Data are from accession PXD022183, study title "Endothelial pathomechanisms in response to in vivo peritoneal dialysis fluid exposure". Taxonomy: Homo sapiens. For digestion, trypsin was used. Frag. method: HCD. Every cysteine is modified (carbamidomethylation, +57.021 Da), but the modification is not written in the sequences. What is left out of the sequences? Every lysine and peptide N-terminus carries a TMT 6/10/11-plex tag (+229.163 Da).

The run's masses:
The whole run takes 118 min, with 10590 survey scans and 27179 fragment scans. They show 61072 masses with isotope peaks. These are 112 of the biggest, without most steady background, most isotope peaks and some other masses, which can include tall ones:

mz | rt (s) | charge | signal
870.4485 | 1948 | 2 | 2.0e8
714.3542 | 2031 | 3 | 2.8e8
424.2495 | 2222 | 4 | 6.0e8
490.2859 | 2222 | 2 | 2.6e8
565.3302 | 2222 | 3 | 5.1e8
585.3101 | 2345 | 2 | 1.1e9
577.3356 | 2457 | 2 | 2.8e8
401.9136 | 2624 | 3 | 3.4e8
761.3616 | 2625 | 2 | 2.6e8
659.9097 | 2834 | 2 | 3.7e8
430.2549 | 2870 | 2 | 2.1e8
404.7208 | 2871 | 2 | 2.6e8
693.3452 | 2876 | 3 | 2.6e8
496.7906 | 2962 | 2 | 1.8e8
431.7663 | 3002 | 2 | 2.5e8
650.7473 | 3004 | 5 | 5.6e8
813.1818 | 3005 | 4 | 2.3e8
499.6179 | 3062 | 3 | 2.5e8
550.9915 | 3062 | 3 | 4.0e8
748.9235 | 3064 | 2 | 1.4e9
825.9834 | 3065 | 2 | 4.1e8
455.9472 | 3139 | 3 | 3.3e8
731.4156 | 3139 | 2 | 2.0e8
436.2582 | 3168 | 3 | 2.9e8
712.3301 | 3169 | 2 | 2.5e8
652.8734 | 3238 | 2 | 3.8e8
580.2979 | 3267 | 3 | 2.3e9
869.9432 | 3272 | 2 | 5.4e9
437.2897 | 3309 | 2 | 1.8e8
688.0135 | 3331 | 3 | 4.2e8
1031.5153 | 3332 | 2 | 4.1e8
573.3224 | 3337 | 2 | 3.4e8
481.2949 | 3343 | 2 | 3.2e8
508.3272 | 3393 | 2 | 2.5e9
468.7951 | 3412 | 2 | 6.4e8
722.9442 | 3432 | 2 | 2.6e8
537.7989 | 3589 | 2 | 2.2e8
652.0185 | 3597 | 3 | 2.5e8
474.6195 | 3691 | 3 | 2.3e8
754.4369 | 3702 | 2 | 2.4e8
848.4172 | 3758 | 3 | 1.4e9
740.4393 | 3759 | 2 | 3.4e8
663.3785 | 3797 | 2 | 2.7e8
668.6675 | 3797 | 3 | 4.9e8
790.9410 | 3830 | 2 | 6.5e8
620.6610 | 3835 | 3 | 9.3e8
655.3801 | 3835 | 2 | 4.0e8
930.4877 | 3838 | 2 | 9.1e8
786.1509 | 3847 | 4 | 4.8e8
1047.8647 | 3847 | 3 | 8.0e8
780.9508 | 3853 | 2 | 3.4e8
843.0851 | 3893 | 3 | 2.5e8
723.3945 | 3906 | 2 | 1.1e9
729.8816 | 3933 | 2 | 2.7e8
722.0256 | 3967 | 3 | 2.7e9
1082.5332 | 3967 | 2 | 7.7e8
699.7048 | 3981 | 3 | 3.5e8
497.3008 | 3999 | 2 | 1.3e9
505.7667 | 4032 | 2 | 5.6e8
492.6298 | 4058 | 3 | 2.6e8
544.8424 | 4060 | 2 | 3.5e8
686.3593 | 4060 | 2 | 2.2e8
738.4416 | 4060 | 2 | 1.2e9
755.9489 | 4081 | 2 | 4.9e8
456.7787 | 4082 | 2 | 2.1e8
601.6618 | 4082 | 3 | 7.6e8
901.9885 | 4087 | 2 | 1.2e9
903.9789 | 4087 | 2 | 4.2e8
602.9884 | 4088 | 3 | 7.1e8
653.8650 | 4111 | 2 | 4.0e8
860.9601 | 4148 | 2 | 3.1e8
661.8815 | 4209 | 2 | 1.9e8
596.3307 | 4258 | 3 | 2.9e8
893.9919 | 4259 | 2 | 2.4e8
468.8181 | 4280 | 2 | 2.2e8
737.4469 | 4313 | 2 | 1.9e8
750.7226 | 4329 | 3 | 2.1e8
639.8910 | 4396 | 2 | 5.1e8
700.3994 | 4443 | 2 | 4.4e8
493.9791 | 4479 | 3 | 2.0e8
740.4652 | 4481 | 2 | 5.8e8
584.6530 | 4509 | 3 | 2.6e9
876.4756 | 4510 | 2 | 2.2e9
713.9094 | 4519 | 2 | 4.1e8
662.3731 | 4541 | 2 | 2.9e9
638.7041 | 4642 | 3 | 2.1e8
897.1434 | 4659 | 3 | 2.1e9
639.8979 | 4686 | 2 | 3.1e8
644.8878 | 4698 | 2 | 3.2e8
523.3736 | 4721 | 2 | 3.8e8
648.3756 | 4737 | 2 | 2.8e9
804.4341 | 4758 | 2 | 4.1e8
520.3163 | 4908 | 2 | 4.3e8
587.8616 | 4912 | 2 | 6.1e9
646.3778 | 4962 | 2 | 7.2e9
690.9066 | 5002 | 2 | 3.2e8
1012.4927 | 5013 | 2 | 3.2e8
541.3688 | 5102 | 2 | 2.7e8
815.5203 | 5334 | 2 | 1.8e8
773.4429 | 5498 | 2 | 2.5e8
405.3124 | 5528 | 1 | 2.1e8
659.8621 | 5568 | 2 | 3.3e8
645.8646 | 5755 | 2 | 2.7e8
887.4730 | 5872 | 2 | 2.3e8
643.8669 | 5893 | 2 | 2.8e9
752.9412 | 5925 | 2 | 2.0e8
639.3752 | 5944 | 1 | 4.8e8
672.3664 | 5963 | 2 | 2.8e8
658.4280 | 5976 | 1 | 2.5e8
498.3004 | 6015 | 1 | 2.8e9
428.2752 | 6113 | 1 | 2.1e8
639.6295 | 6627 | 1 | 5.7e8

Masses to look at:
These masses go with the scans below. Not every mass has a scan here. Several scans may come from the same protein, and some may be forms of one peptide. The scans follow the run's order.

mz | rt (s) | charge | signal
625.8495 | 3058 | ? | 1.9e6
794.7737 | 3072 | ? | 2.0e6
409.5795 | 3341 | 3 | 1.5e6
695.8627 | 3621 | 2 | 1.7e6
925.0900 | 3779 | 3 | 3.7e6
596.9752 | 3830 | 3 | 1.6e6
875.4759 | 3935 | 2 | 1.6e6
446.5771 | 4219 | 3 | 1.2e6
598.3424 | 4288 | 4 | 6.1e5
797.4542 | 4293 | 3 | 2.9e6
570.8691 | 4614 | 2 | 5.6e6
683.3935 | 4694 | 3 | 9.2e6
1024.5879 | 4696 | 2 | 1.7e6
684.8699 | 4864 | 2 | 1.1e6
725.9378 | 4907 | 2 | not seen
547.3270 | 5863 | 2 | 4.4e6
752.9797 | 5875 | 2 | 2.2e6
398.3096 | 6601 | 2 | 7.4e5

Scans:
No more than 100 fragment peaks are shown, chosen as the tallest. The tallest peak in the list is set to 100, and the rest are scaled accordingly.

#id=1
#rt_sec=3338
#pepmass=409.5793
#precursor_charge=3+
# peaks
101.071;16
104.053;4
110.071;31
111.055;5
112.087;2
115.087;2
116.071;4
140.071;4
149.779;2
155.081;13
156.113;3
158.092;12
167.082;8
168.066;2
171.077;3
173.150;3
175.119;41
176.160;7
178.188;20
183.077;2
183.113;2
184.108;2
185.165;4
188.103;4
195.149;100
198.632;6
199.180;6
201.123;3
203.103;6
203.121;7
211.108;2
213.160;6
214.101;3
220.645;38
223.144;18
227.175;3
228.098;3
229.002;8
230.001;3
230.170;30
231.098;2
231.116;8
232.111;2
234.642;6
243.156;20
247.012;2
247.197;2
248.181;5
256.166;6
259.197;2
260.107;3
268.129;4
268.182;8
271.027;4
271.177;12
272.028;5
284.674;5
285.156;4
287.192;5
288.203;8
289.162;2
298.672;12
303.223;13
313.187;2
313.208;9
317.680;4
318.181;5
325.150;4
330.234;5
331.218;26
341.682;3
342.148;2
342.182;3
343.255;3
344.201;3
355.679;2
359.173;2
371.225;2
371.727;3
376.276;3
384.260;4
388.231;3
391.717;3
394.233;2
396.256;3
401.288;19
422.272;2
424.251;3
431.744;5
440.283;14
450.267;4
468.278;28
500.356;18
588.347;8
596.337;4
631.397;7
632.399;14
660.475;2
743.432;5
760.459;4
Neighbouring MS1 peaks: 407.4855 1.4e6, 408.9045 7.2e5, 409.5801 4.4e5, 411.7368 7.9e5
Annotated peaks:
175.119 y_1
288.203 y_2
401.288 y_3
500.356 y_4
631.397 y_5
331.218 b_1
468.278 b_2
234.642 b_2 2+
596.337 b_3
298.672 b_3 2+
158.092 y_1-NH3
271.177 y_2-NH3
384.260 y_3-NH3
450.267 b_2-H2O
355.679 b_4-NH3 2+
303.223 a_1
440.283 a_2
344.201 internal MVL
359.173 internal QMV
101.071 Q immonium
104.053 M immonium
110.071 H immonium
112.087 R-NH3 immonium
230.170 intact tag
Best match: THQMVLLR
Estimated probability: 99%
Protein: Nuclear pore complex protein Nup107 (NUP107, P57740)

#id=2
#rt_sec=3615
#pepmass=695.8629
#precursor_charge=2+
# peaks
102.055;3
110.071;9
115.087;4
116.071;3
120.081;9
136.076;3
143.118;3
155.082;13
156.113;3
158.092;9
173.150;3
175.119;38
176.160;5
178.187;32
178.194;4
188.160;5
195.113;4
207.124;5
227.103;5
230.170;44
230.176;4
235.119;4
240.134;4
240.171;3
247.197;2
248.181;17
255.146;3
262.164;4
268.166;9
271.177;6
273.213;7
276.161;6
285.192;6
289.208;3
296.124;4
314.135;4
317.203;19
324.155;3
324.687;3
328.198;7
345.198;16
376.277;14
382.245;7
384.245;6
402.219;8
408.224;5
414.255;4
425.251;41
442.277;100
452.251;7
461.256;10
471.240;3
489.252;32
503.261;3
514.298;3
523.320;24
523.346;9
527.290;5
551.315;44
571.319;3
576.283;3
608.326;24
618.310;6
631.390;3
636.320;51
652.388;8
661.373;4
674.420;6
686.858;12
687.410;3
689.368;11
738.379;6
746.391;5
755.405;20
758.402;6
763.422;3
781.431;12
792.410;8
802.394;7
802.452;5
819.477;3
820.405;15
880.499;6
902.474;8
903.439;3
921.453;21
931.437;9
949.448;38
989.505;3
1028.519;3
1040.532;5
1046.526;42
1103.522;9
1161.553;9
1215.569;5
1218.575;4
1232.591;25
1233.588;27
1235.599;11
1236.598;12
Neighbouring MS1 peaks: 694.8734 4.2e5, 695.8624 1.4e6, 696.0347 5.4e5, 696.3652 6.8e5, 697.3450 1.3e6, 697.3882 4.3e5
Annotated peaks:
175.119 y_1
442.277 y_4
571.319 y_5
755.405 y_7
902.474 y_8
989.505 y_9
1046.526 y_10
345.198 b_1
402.219 b_2
489.252 b_3
636.320 b_4
820.405 b_6
949.448 b_7
1103.522 b_9
158.092 y_1-NH3
271.177 y_2-NH3
328.198 y_3-NH3
425.251 y_4-NH3
738.379 y_7-NH3
1028.519 y_10-H2O
471.240 b_3-H2O
618.310 b_4-H2O
802.394 b_6-H2O
931.437 b_7-H2O
317.203 a_1
461.256 a_3
608.326 a_4
792.410 a_6
921.453 a_7
686.858 precursor-H2O 2+
155.082 internal PG
227.103 internal EP
268.166 internal PGL
296.124 internal PSE-H2O
314.135 internal PSE
102.055 E immonium
120.081 F immonium
230.170 intact tag
Best match: DGSFPSEPGLR
Estimated probability: 99%
Protein: Cdc42 effector protein 1 (CDC42EP1, Q00587)

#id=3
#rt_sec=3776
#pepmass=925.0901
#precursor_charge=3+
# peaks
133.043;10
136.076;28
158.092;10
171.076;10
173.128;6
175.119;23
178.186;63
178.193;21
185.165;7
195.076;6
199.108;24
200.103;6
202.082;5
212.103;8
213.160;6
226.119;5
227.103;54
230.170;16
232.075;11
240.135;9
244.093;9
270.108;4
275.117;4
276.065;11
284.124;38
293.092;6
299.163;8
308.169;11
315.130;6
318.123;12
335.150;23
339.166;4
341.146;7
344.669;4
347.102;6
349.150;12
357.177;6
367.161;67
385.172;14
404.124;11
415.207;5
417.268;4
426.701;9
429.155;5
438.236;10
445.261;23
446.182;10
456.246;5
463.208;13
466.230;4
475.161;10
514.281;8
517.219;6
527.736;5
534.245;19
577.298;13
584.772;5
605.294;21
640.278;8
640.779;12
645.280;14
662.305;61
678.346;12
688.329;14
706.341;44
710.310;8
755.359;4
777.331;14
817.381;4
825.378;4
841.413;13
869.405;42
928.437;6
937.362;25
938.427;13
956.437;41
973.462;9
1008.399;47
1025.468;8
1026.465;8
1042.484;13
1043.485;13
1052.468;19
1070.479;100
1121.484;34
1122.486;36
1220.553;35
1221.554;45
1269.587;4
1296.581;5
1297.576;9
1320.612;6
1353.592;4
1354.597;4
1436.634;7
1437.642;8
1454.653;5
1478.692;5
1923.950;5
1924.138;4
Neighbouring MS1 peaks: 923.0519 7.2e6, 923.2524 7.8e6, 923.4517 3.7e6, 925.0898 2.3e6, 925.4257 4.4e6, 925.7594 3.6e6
Annotated peaks:
175.119 y_1
335.150 y_2
463.208 y_3
534.245 y_4
662.305 y_5
777.331 y_6
937.362 y_7
1008.399 y_8
1121.484 y_9
1220.553 y_10
445.261 b_2
605.294 b_3
706.341 b_4
869.405 b_5
956.437 b_6
1070.479 b_7
1296.581 b_9
1353.592 b_10
1454.653 b_11
158.092 y_1-NH3
318.123 y_2-NH3
446.182 y_3-NH3
517.219 y_4-NH3
645.280 y_5-NH3
1025.468 y_18-H2O 2+
688.329 b_4-H2O
938.427 b_6-H2O
1052.468 b_7-H2O
1436.634 b_11-H2O
417.268 a_2
577.298 a_3
678.346 a_4
841.413 a_5
928.437 a_6
1042.484 a_7
185.165 internal VL-CO
199.108 internal PE-CO
200.103 internal QA
202.082 internal SN
212.103 internal NP
213.160 internal VL
227.103 internal PE
232.075 internal AC
244.093 internal DQ
276.065 internal CD
284.124 internal PEG
315.130 internal DQA
341.146 internal NPE
347.102 internal ACD
385.172 internal PEGT
404.124 internal CDQ
475.161 internal ACDQ
133.043 C(cam) immonium
136.076 Y immonium
230.170 intact tag
1043.485 a_7 isotope
1122.486 y_9 isotope
1221.554 y_10 isotope
1354.597 b_10 isotope
1437.642 b_11-H2O isotope
Best match: SQCTYSNPEGTVVLACDQAQCR
Estimated probability: 99%
Protein: Carboxypeptidase N subunit 2 (CPN2, P22792)

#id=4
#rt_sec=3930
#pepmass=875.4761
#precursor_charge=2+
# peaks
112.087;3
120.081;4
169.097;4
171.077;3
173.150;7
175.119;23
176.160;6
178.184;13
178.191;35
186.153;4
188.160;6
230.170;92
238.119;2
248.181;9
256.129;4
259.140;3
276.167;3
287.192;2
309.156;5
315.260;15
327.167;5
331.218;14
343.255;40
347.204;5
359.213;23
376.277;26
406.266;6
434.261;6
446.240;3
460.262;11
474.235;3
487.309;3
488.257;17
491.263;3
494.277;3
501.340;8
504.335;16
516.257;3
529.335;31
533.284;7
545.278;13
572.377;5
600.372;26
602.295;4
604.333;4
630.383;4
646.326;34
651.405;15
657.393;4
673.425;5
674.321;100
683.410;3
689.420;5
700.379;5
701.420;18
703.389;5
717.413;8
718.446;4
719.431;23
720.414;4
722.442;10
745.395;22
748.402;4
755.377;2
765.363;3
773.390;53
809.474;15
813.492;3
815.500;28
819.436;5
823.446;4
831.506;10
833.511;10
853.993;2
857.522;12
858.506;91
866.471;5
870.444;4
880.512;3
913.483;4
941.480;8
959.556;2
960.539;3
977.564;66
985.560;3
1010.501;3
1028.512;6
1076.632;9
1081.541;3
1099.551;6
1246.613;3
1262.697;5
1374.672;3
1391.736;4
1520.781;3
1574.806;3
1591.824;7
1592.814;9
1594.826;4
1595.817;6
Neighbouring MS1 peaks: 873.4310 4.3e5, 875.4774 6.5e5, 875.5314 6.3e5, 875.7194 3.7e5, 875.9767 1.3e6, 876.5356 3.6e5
Annotated peaks:
376.277 y_1
504.335 y_2
651.405 y_3
722.442 y_4
809.474 y_5
880.512 y_6
977.564 y_7
1076.632 y_8
1262.697 y_10
1391.736 y_11
359.213 b_1
488.257 b_2
545.278 b_3
674.321 b_4
773.390 b_5
870.444 b_6
941.480 b_7
1028.512 b_8
1099.551 b_9
1246.613 b_10
1374.672 b_11
487.309 y_2-NH3
959.556 y_7-H2O
960.539 y_7-NH3
755.377 b_5-H2O
1010.501 b_8-H2O
1081.541 b_9-H2O
331.218 a_1
460.262 a_2
646.326 a_4
745.395 a_5
913.483 a_7
866.471 precursor-H2O 2+
238.119 internal PAS-H2O
256.129 internal PAS
327.167 internal PASA
474.235 internal PASAF
602.295 internal PASAFQ
120.081 F immonium
230.170 intact tag
Best match: EEGEVPASAFQK
Estimated probability: 99%
Protein: Caveolae-associated protein 3 (CAVIN3, Q969G5)

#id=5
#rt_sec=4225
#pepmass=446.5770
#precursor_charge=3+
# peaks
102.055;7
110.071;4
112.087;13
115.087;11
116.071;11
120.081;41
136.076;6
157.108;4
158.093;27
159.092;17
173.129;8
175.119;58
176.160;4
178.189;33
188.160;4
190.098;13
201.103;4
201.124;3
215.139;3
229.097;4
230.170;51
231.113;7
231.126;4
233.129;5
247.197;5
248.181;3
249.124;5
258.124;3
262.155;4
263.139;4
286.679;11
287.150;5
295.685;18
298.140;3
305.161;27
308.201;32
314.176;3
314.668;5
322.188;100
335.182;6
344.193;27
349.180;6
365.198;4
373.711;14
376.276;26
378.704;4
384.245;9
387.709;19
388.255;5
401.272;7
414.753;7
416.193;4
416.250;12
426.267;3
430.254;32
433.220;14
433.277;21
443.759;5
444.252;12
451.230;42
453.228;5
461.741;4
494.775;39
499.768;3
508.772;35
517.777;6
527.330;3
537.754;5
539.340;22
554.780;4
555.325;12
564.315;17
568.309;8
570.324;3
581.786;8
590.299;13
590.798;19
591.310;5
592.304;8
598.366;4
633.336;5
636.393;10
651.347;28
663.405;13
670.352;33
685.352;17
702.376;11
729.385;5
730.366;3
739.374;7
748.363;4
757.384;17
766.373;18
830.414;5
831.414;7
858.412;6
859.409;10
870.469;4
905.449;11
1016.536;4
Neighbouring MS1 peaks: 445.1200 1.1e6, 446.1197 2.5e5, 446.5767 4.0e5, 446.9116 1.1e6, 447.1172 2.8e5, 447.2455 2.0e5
Annotated peaks:
175.119 y_1
322.188 y_2
451.230 y_3
564.315 y_4
651.347 y_5
766.373 y_6
461.741 y_7 2+
416.250 b_1
286.679 b_2 2+
344.193 b_3 2+
387.709 b_4 2+
444.252 b_5 2+
1016.536 b_6
508.772 b_6 2+
157.108 y_1-H2O
158.093 y_1-NH3
305.161 y_2-NH3
433.220 y_3-H2O
633.336 y_5-H2O
748.363 y_6-H2O
905.449 y_7-NH3
453.228 y_7-NH3 2+
555.325 b_2-NH3
670.352 b_3-NH3
757.384 b_4-NH3
378.704 b_4-H2O 2+
870.469 b_5-NH3
499.768 b_6-H2O 2+
388.255 a_1
173.129 internal SL-CO
201.124 internal SL
102.055 E immonium
112.087 R-NH3 immonium
120.081 F immonium
159.092 W immonium
230.170 intact tag
Best match: WRDSLEFR
Estimated probability: 99%
Protein: Alpha-1-antichymotrypsin (SERPINA3, P01011)

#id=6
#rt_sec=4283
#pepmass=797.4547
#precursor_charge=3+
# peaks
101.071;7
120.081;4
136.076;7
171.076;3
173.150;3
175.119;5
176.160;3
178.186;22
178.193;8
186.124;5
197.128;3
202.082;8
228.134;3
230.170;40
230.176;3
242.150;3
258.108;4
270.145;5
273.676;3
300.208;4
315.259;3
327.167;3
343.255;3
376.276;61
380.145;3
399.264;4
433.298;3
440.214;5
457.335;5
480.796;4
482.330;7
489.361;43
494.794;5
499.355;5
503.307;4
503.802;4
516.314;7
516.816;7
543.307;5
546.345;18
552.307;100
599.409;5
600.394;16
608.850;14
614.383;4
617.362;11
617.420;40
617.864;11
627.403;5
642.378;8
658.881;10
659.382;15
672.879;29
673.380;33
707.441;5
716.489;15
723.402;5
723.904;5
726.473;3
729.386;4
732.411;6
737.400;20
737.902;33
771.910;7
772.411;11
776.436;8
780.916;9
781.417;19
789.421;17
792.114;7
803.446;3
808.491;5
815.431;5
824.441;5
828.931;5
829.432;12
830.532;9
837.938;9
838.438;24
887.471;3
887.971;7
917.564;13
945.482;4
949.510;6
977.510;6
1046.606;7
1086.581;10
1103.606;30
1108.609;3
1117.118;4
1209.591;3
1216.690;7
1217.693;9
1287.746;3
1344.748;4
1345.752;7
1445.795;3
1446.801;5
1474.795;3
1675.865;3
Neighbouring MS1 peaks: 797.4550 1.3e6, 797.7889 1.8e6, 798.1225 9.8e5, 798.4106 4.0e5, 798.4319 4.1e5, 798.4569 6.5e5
Annotated peaks:
376.276 y_1
489.361 y_2
617.420 y_3
716.489 y_4
830.532 y_5
917.564 y_6
1046.606 y_7
1287.746 y_9
343.255 b_1
499.355 b_2
494.794 b_6 2+
1103.606 b_7
552.307 b_7 2+
1216.690 b_8
608.850 b_8 2+
1344.748 b_9
672.879 b_9 2+
737.400 b_10 2+
780.916 b_11 2+
837.938 b_12 2+
887.471 b_13 2+
599.409 y_3-H2O
600.394 y_3-NH3
482.330 b_2-NH3
707.441 b_4-NH3
808.491 b_5-NH3
1086.581 b_7-NH3
543.307 b_7-H2O 2+
771.910 b_11-H2O 2+
828.931 b_12-H2O 2+
829.432 b_12-NH3 2+
315.259 a_1
202.082 internal SN
228.134 internal VQ
242.150 internal LQ
258.108 internal QE
327.167 internal PQT
380.145 internal TYD
101.071 Q immonium
136.076 Y immonium
230.170 intact tag
673.380 b_9 2+ isotope
737.902 b_10 2+ isotope
772.411 b_11-H2O 2+ isotope
1217.693 b_8 isotope
Best match: LRPQTYDLQESNVQLK
Estimated probability: 99%
Protein: Septin-8 (SEPTIN8, Q92599)

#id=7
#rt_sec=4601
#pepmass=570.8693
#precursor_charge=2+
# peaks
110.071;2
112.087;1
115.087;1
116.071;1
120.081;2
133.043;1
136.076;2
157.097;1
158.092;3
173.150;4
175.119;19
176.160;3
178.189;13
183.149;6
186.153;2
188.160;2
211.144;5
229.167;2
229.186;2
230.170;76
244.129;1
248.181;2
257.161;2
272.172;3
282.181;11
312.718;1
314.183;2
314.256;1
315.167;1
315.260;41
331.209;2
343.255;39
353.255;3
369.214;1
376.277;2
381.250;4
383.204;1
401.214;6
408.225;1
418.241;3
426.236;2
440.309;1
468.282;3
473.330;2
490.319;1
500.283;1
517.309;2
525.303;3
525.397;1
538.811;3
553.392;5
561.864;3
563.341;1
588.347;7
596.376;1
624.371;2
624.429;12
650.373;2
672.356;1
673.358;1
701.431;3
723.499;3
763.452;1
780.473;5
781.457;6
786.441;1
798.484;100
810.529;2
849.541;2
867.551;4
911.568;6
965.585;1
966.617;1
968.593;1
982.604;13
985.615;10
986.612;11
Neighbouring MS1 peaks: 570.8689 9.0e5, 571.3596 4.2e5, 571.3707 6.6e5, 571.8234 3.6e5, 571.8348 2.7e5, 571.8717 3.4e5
Annotated peaks:
175.119 y_1
331.209 y_3
418.241 y_4
517.309 y_5
588.347 y_6
701.431 y_7
798.484 y_8
343.255 b_1
440.309 b_2
553.392 b_3
624.429 b_4
723.499 b_5
810.529 b_6
867.551 b_7
966.617 b_8
158.092 y_1-NH3
257.161 y_2-NH3
314.183 y_3-NH3
401.214 y_4-NH3
500.283 y_5-NH3
780.473 y_8-H2O
781.457 y_8-NH3
849.541 b_7-H2O
315.260 a_1
525.397 a_3
561.864 precursor-H2O 2+
157.097 internal GV
183.149 internal PI-CO
211.144 internal PI
244.129 internal VSG
282.181 internal PIA
315.167 internal AVSG
381.250 internal PIAV
468.282 internal PIAVS
525.303 internal PIAVSG
112.087 R-NH3 immonium
230.170 intact tag
Best match: IPIAVSGVR
Estimated probability: 99%
Protein: Stalled ribosome sensor GCN1 (GCN1, Q92616)

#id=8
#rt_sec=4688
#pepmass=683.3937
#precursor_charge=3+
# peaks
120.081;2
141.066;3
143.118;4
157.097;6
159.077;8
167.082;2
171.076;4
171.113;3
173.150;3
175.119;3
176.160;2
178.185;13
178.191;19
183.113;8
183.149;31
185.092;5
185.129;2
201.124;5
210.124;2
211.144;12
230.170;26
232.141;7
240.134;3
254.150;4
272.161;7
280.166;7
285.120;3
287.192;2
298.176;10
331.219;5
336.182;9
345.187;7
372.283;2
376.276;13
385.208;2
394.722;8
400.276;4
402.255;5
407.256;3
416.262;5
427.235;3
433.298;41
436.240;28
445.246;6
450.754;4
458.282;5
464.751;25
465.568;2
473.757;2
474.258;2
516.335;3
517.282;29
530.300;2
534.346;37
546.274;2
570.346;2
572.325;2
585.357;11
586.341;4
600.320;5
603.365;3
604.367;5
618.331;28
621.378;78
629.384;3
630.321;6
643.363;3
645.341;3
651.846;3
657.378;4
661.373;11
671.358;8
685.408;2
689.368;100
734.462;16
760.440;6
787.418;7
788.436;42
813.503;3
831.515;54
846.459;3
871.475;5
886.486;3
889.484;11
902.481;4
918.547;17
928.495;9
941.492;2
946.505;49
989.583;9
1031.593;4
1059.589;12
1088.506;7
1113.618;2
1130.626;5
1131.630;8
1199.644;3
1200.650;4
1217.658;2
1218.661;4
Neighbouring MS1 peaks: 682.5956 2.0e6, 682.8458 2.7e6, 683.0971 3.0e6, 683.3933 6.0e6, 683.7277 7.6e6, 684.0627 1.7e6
Annotated peaks:
376.276 y_1
433.298 y_2
534.346 y_3
621.378 y_4
734.462 y_5
831.515 y_6
416.262 y_6 2+
918.547 y_7
989.583 y_8
331.219 b_1
402.255 b_2
517.282 b_3
618.331 b_4
689.368 b_5
788.436 b_6
889.484 b_7
946.505 b_8
1059.589 b_9
1130.626 b_10
1217.658 b_11
516.335 y_3-H2O
603.365 y_4-H2O
813.503 y_6-H2O
407.256 y_6-H2O 2+
600.320 b_4-H2O
671.358 b_5-H2O
871.475 b_7-H2O
928.495 b_8-H2O
1199.644 b_11-H2O
661.373 a_5
760.440 a_6
1031.593 a_9
141.066 internal TG-H2O
143.118 internal AV-CO
157.097 internal SP-CO
159.077 internal TG
167.082 internal SP-H2O
171.113 internal AV
183.113 internal VT-H2O
183.149 internal PL-CO
185.092 internal SP
185.129 internal LA
201.124 internal VT
211.144 internal PL
254.150 internal TAV-H2O
272.161 internal TAV
280.166 internal SPL-H2O
298.176 internal SPL
385.208 internal SPLS
230.170 intact tag
1200.650 b_11-H2O isotope
Best match: TADTAVTGLASPLSTGK
Estimated probability: 99%
Protein: Collagen alpha-1(XV) chain (COL15A1, P39059)

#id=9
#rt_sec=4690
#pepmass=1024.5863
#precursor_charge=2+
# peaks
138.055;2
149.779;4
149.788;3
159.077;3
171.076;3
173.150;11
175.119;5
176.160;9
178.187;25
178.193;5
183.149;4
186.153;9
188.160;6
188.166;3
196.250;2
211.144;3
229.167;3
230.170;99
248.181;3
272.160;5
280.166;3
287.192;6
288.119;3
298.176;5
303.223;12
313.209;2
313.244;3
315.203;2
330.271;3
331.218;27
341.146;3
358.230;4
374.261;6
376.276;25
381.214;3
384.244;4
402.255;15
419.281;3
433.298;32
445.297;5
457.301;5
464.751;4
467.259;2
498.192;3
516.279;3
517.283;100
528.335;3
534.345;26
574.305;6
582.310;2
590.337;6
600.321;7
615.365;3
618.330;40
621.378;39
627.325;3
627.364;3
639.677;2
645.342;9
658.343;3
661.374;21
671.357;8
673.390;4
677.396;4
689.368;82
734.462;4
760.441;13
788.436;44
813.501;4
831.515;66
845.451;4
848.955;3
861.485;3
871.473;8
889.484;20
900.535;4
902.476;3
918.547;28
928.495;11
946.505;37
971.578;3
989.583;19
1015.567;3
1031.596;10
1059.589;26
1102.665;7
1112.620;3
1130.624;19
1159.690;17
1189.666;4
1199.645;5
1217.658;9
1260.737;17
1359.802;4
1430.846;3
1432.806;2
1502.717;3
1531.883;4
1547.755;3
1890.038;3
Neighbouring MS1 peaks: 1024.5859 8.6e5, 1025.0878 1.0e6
Same neutral mass as scan 8, at another charge and at about the same time. Recurring here: scan 8's y_1, y_2, y_3, y_4, y_5, y_6, y_7 and y_8.
Annotated peaks:
376.276 y_1
433.298 y_2
534.345 y_3
621.378 y_4
734.462 y_5
831.515 y_6
918.547 y_7
989.583 y_8
1102.665 y_9
1159.690 y_10
1260.737 y_11
1359.802 y_12
1430.846 y_13
1531.883 y_14
331.218 b_1
402.255 b_2
517.283 b_3
618.330 b_4
689.368 b_5
788.436 b_6
889.484 b_7
946.505 b_8
1059.589 b_9
1130.624 b_10
1217.658 b_11
813.501 y_6-H2O
900.535 y_7-H2O
971.578 y_8-H2O
384.244 b_2-H2O
600.321 b_4-H2O
671.357 b_5-H2O
871.473 b_7-H2O
928.495 b_8-H2O
1112.620 b_10-H2O
1199.645 b_11-H2O
303.223 a_1
374.261 a_2
590.337 a_4
661.374 a_5
760.441 a_6
861.485 a_7
1031.596 a_9
1189.666 a_11
159.077 internal TG
183.149 internal PL-CO
211.144 internal PL
272.160 internal TAV
280.166 internal SPL-H2O
288.119 internal ADT
298.176 internal SPL
230.170 intact tag
Best match: TADTAVTGLASPLSTGK
Estimated probability: 99%
Protein: Collagen alpha-1(XV) chain (COL15A1, P39059)

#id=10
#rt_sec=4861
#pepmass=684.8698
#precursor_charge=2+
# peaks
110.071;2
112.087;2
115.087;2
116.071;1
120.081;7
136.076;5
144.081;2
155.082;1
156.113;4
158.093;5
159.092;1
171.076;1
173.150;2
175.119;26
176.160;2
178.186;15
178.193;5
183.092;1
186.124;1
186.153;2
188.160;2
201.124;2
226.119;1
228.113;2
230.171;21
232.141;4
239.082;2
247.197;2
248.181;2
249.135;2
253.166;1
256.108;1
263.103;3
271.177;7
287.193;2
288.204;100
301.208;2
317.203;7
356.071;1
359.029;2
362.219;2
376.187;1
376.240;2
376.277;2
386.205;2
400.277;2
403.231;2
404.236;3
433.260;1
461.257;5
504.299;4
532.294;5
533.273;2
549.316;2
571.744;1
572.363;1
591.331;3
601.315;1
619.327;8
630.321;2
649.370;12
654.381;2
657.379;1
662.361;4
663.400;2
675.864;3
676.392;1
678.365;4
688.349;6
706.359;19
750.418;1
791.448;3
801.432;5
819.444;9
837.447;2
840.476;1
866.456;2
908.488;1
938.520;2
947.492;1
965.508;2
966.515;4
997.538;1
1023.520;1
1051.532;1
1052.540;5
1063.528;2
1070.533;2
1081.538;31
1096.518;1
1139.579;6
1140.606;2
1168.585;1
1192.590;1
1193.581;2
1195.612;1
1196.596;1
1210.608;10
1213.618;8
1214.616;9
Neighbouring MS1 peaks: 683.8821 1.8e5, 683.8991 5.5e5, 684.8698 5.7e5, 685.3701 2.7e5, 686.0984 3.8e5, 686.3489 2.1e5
Annotated peaks:
175.119 y_1
288.204 y_2
403.231 y_3
750.418 y_6
837.447 y_7
908.488 y_8
965.508 y_9
1052.540 y_10
317.203 b_1
404.236 b_2
461.257 b_3
532.294 b_4
619.327 b_5
706.359 b_6
819.444 b_7
966.515 b_8
1081.538 b_9
158.093 y_1-NH3
271.177 y_2-NH3
386.205 y_3-NH3
533.273 y_4-NH3
947.492 y_9-H2O
601.315 b_5-H2O
688.349 b_6-H2O
801.432 b_7-H2O
1063.528 b_9-H2O
376.240 a_2
433.260 a_3
504.299 a_4
591.331 a_5
678.365 a_6
791.448 a_7
938.520 a_8
675.864 precursor-H2O 2+
201.124 internal SI
263.103 internal FD
376.187 internal IFD
112.087 R-NH3 immonium
120.081 F immonium
230.171 intact tag
Best match: SSGASSIFDLR
Estimated probability: 99%
Protein: Dedicator of cytokinesis protein 6 (DOCK6, Q96HP0)

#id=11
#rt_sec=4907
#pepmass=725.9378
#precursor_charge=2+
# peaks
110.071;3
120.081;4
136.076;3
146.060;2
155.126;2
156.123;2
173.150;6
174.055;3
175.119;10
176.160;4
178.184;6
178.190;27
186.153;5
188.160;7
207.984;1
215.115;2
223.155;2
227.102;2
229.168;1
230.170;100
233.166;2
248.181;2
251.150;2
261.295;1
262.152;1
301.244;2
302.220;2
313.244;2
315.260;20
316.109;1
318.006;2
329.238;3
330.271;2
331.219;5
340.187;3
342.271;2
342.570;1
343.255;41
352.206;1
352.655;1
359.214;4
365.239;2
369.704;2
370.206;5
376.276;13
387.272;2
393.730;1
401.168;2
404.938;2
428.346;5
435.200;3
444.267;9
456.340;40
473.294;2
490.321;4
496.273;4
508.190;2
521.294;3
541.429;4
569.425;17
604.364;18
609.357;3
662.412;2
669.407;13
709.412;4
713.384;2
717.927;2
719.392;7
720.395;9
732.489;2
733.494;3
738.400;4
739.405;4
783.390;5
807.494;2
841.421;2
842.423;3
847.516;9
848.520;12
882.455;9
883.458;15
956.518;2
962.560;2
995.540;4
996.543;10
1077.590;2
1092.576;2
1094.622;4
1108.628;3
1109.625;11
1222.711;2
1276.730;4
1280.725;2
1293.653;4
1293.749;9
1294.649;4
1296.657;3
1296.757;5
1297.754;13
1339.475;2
Annotated peaks:
376.276 y_1
490.321 y_2
604.364 y_3
719.392 y_4
882.455 y_5
995.540 y_6
1108.628 y_7
343.255 b_1
456.340 b_2
569.425 b_3
732.489 b_4
847.516 b_5
473.294 y_2-NH3
315.260 a_1
428.346 a_2
541.429 a_3
136.076 Y immonium
230.170 intact tag
Best match: LLIYDNNK
Estimated probability: 99%
Protein: Immunoglobulin lambda variable 1-51 (IGLV1-51, P01701)

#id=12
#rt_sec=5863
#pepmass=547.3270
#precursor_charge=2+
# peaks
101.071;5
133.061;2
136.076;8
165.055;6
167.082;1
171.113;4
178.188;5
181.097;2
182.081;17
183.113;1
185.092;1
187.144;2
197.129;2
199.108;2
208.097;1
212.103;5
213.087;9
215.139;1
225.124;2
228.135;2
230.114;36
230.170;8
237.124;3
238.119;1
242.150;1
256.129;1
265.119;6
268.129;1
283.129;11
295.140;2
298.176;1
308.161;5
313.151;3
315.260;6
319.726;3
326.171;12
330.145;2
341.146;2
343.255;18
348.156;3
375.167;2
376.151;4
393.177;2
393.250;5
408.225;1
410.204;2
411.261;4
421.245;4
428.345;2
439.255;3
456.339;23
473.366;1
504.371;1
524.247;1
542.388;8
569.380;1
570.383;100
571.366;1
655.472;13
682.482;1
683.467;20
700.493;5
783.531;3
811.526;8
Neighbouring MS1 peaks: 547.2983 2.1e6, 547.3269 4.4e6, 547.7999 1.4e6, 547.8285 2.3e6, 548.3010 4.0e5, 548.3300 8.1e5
Annotated peaks:
182.081 y_1
283.129 y_2
343.255 b_1
456.339 b_2
570.383 b_3
683.467 b_4
811.526 b_5
265.119 y_2-H2O
393.177 y_3-H2O
315.260 a_1
428.345 a_2
542.388 a_3
655.472 a_4
783.531 a_5
212.103 internal QT-H2O
228.135 internal LN
230.114 internal QT
242.150 internal IQ
101.071 Q immonium
136.076 Y immonium
230.170 intact tag
Best match: LLNIQTY
Estimated probability: 98%
Protein: Carboxypeptidase N subunit 2 (CPN2, P22792)

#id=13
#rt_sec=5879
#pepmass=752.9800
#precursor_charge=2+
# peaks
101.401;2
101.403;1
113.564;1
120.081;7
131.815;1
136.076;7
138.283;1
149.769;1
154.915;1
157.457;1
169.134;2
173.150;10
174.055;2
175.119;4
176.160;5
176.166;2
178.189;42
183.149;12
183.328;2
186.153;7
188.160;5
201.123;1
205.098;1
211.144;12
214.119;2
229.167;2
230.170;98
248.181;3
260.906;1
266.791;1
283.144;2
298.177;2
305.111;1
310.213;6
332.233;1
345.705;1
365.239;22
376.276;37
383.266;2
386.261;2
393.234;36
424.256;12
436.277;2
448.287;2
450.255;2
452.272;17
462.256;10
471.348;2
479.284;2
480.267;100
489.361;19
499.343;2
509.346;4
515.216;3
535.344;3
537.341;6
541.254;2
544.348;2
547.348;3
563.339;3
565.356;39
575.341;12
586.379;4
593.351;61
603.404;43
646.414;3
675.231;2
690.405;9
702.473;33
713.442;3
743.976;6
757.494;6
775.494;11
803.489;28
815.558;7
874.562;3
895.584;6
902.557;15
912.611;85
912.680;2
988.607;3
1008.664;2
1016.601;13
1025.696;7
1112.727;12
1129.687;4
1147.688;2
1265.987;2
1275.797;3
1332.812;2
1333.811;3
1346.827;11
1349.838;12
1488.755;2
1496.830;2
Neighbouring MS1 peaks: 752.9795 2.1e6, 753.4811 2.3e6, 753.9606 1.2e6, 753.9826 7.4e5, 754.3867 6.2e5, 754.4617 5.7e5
Annotated peaks:
376.276 y_1
489.361 y_2
603.404 y_3
702.473 y_4
815.558 y_5
912.611 y_6
1025.696 y_7
1112.727 y_8
393.234 b_1
480.267 b_2
593.351 b_3
690.405 b_4
803.489 b_5
902.557 b_6
1016.601 b_7
1129.687 b_8
471.348 y_2-H2O
586.379 y_3-NH3
895.584 y_6-NH3
1008.664 y_7-NH3
462.256 b_2-H2O
575.341 b_3-H2O
365.239 a_1
452.272 a_2
565.356 a_3
775.494 a_5
874.562 a_6
988.607 a_7
743.976 precursor-H2O 2+
183.149 internal LP-CO
201.123 internal SL
211.144 internal LP
214.119 internal VN
298.177 internal SLP
310.213 internal PIV
424.256 internal PIVN
537.341 internal PIVNL
136.076 Y immonium
230.170 intact tag
Best match: YSLPIVNLK
Estimated probability: 99%
Protein: Collagen alpha-1(XV) chain (COL15A1, P39059)

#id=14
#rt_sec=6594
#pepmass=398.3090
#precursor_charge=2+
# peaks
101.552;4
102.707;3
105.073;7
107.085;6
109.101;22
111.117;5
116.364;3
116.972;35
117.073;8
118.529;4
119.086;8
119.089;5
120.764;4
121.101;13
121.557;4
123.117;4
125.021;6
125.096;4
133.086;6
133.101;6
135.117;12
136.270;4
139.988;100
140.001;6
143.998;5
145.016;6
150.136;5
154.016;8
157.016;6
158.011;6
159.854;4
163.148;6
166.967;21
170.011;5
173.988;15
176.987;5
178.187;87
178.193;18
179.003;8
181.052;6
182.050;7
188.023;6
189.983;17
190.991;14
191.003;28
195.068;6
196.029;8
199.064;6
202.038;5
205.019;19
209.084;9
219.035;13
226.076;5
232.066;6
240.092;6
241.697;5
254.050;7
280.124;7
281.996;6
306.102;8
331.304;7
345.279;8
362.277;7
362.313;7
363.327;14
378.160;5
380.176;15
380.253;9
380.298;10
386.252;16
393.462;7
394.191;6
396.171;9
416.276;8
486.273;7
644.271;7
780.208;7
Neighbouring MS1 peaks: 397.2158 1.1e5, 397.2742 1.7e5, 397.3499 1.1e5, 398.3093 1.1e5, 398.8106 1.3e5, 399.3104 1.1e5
Annotated peaks: no assignments
Best match: no reliable match

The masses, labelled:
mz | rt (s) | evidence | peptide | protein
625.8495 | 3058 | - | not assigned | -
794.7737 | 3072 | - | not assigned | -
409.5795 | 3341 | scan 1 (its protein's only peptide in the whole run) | THQMVLLR | NUP107 (rests on one peptide)
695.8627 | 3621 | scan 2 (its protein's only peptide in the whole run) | DGSFPSEPGLR | CDC42EP1 (rests on one peptide)
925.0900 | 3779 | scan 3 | SQCTYSNPEGTVVLACDQAQCR | CPN2
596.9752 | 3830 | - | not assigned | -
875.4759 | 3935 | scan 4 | EEGEVPASAFQK | CAVIN3
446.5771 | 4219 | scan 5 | WRDSLEFR | SERPINA3
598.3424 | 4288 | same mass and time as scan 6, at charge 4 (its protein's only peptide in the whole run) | LRPQTYDLQESNVQLK | SEPTIN8 (rests on one peptide)
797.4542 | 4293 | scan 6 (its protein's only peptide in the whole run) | LRPQTYDLQESNVQLK | SEPTIN8 (rests on one peptide)
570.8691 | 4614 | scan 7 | IPIAVSGVR | GCN1
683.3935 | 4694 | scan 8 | TADTAVTGLASPLSTGK | COL15A1
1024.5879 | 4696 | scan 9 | TADTAVTGLASPLSTGK | COL15A1
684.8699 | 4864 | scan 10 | SSGASSIFDLR | DOCK6
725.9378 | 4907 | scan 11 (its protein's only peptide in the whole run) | LLIYDNNK | IGLV1-51 (rests on one peptide)
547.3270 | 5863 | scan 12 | LLNIQTY | CPN2
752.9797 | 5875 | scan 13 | YSLPIVNLK | COL15A1
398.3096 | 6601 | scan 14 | not assigned | -

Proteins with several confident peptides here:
- Scans 3 and 12: 2 peptides of Carboxypeptidase N subunit 2 (CPN2, P22792). These scans cover residues 417-423 and 479-500 of its 545 residues.
- Scans 8, 9 and 13: 2 peptides of Collagen alpha-1(XV) chain (COL15A1, P39059). These scans cover residues 1271-1279 and 1344-1360 of its 1388 residues.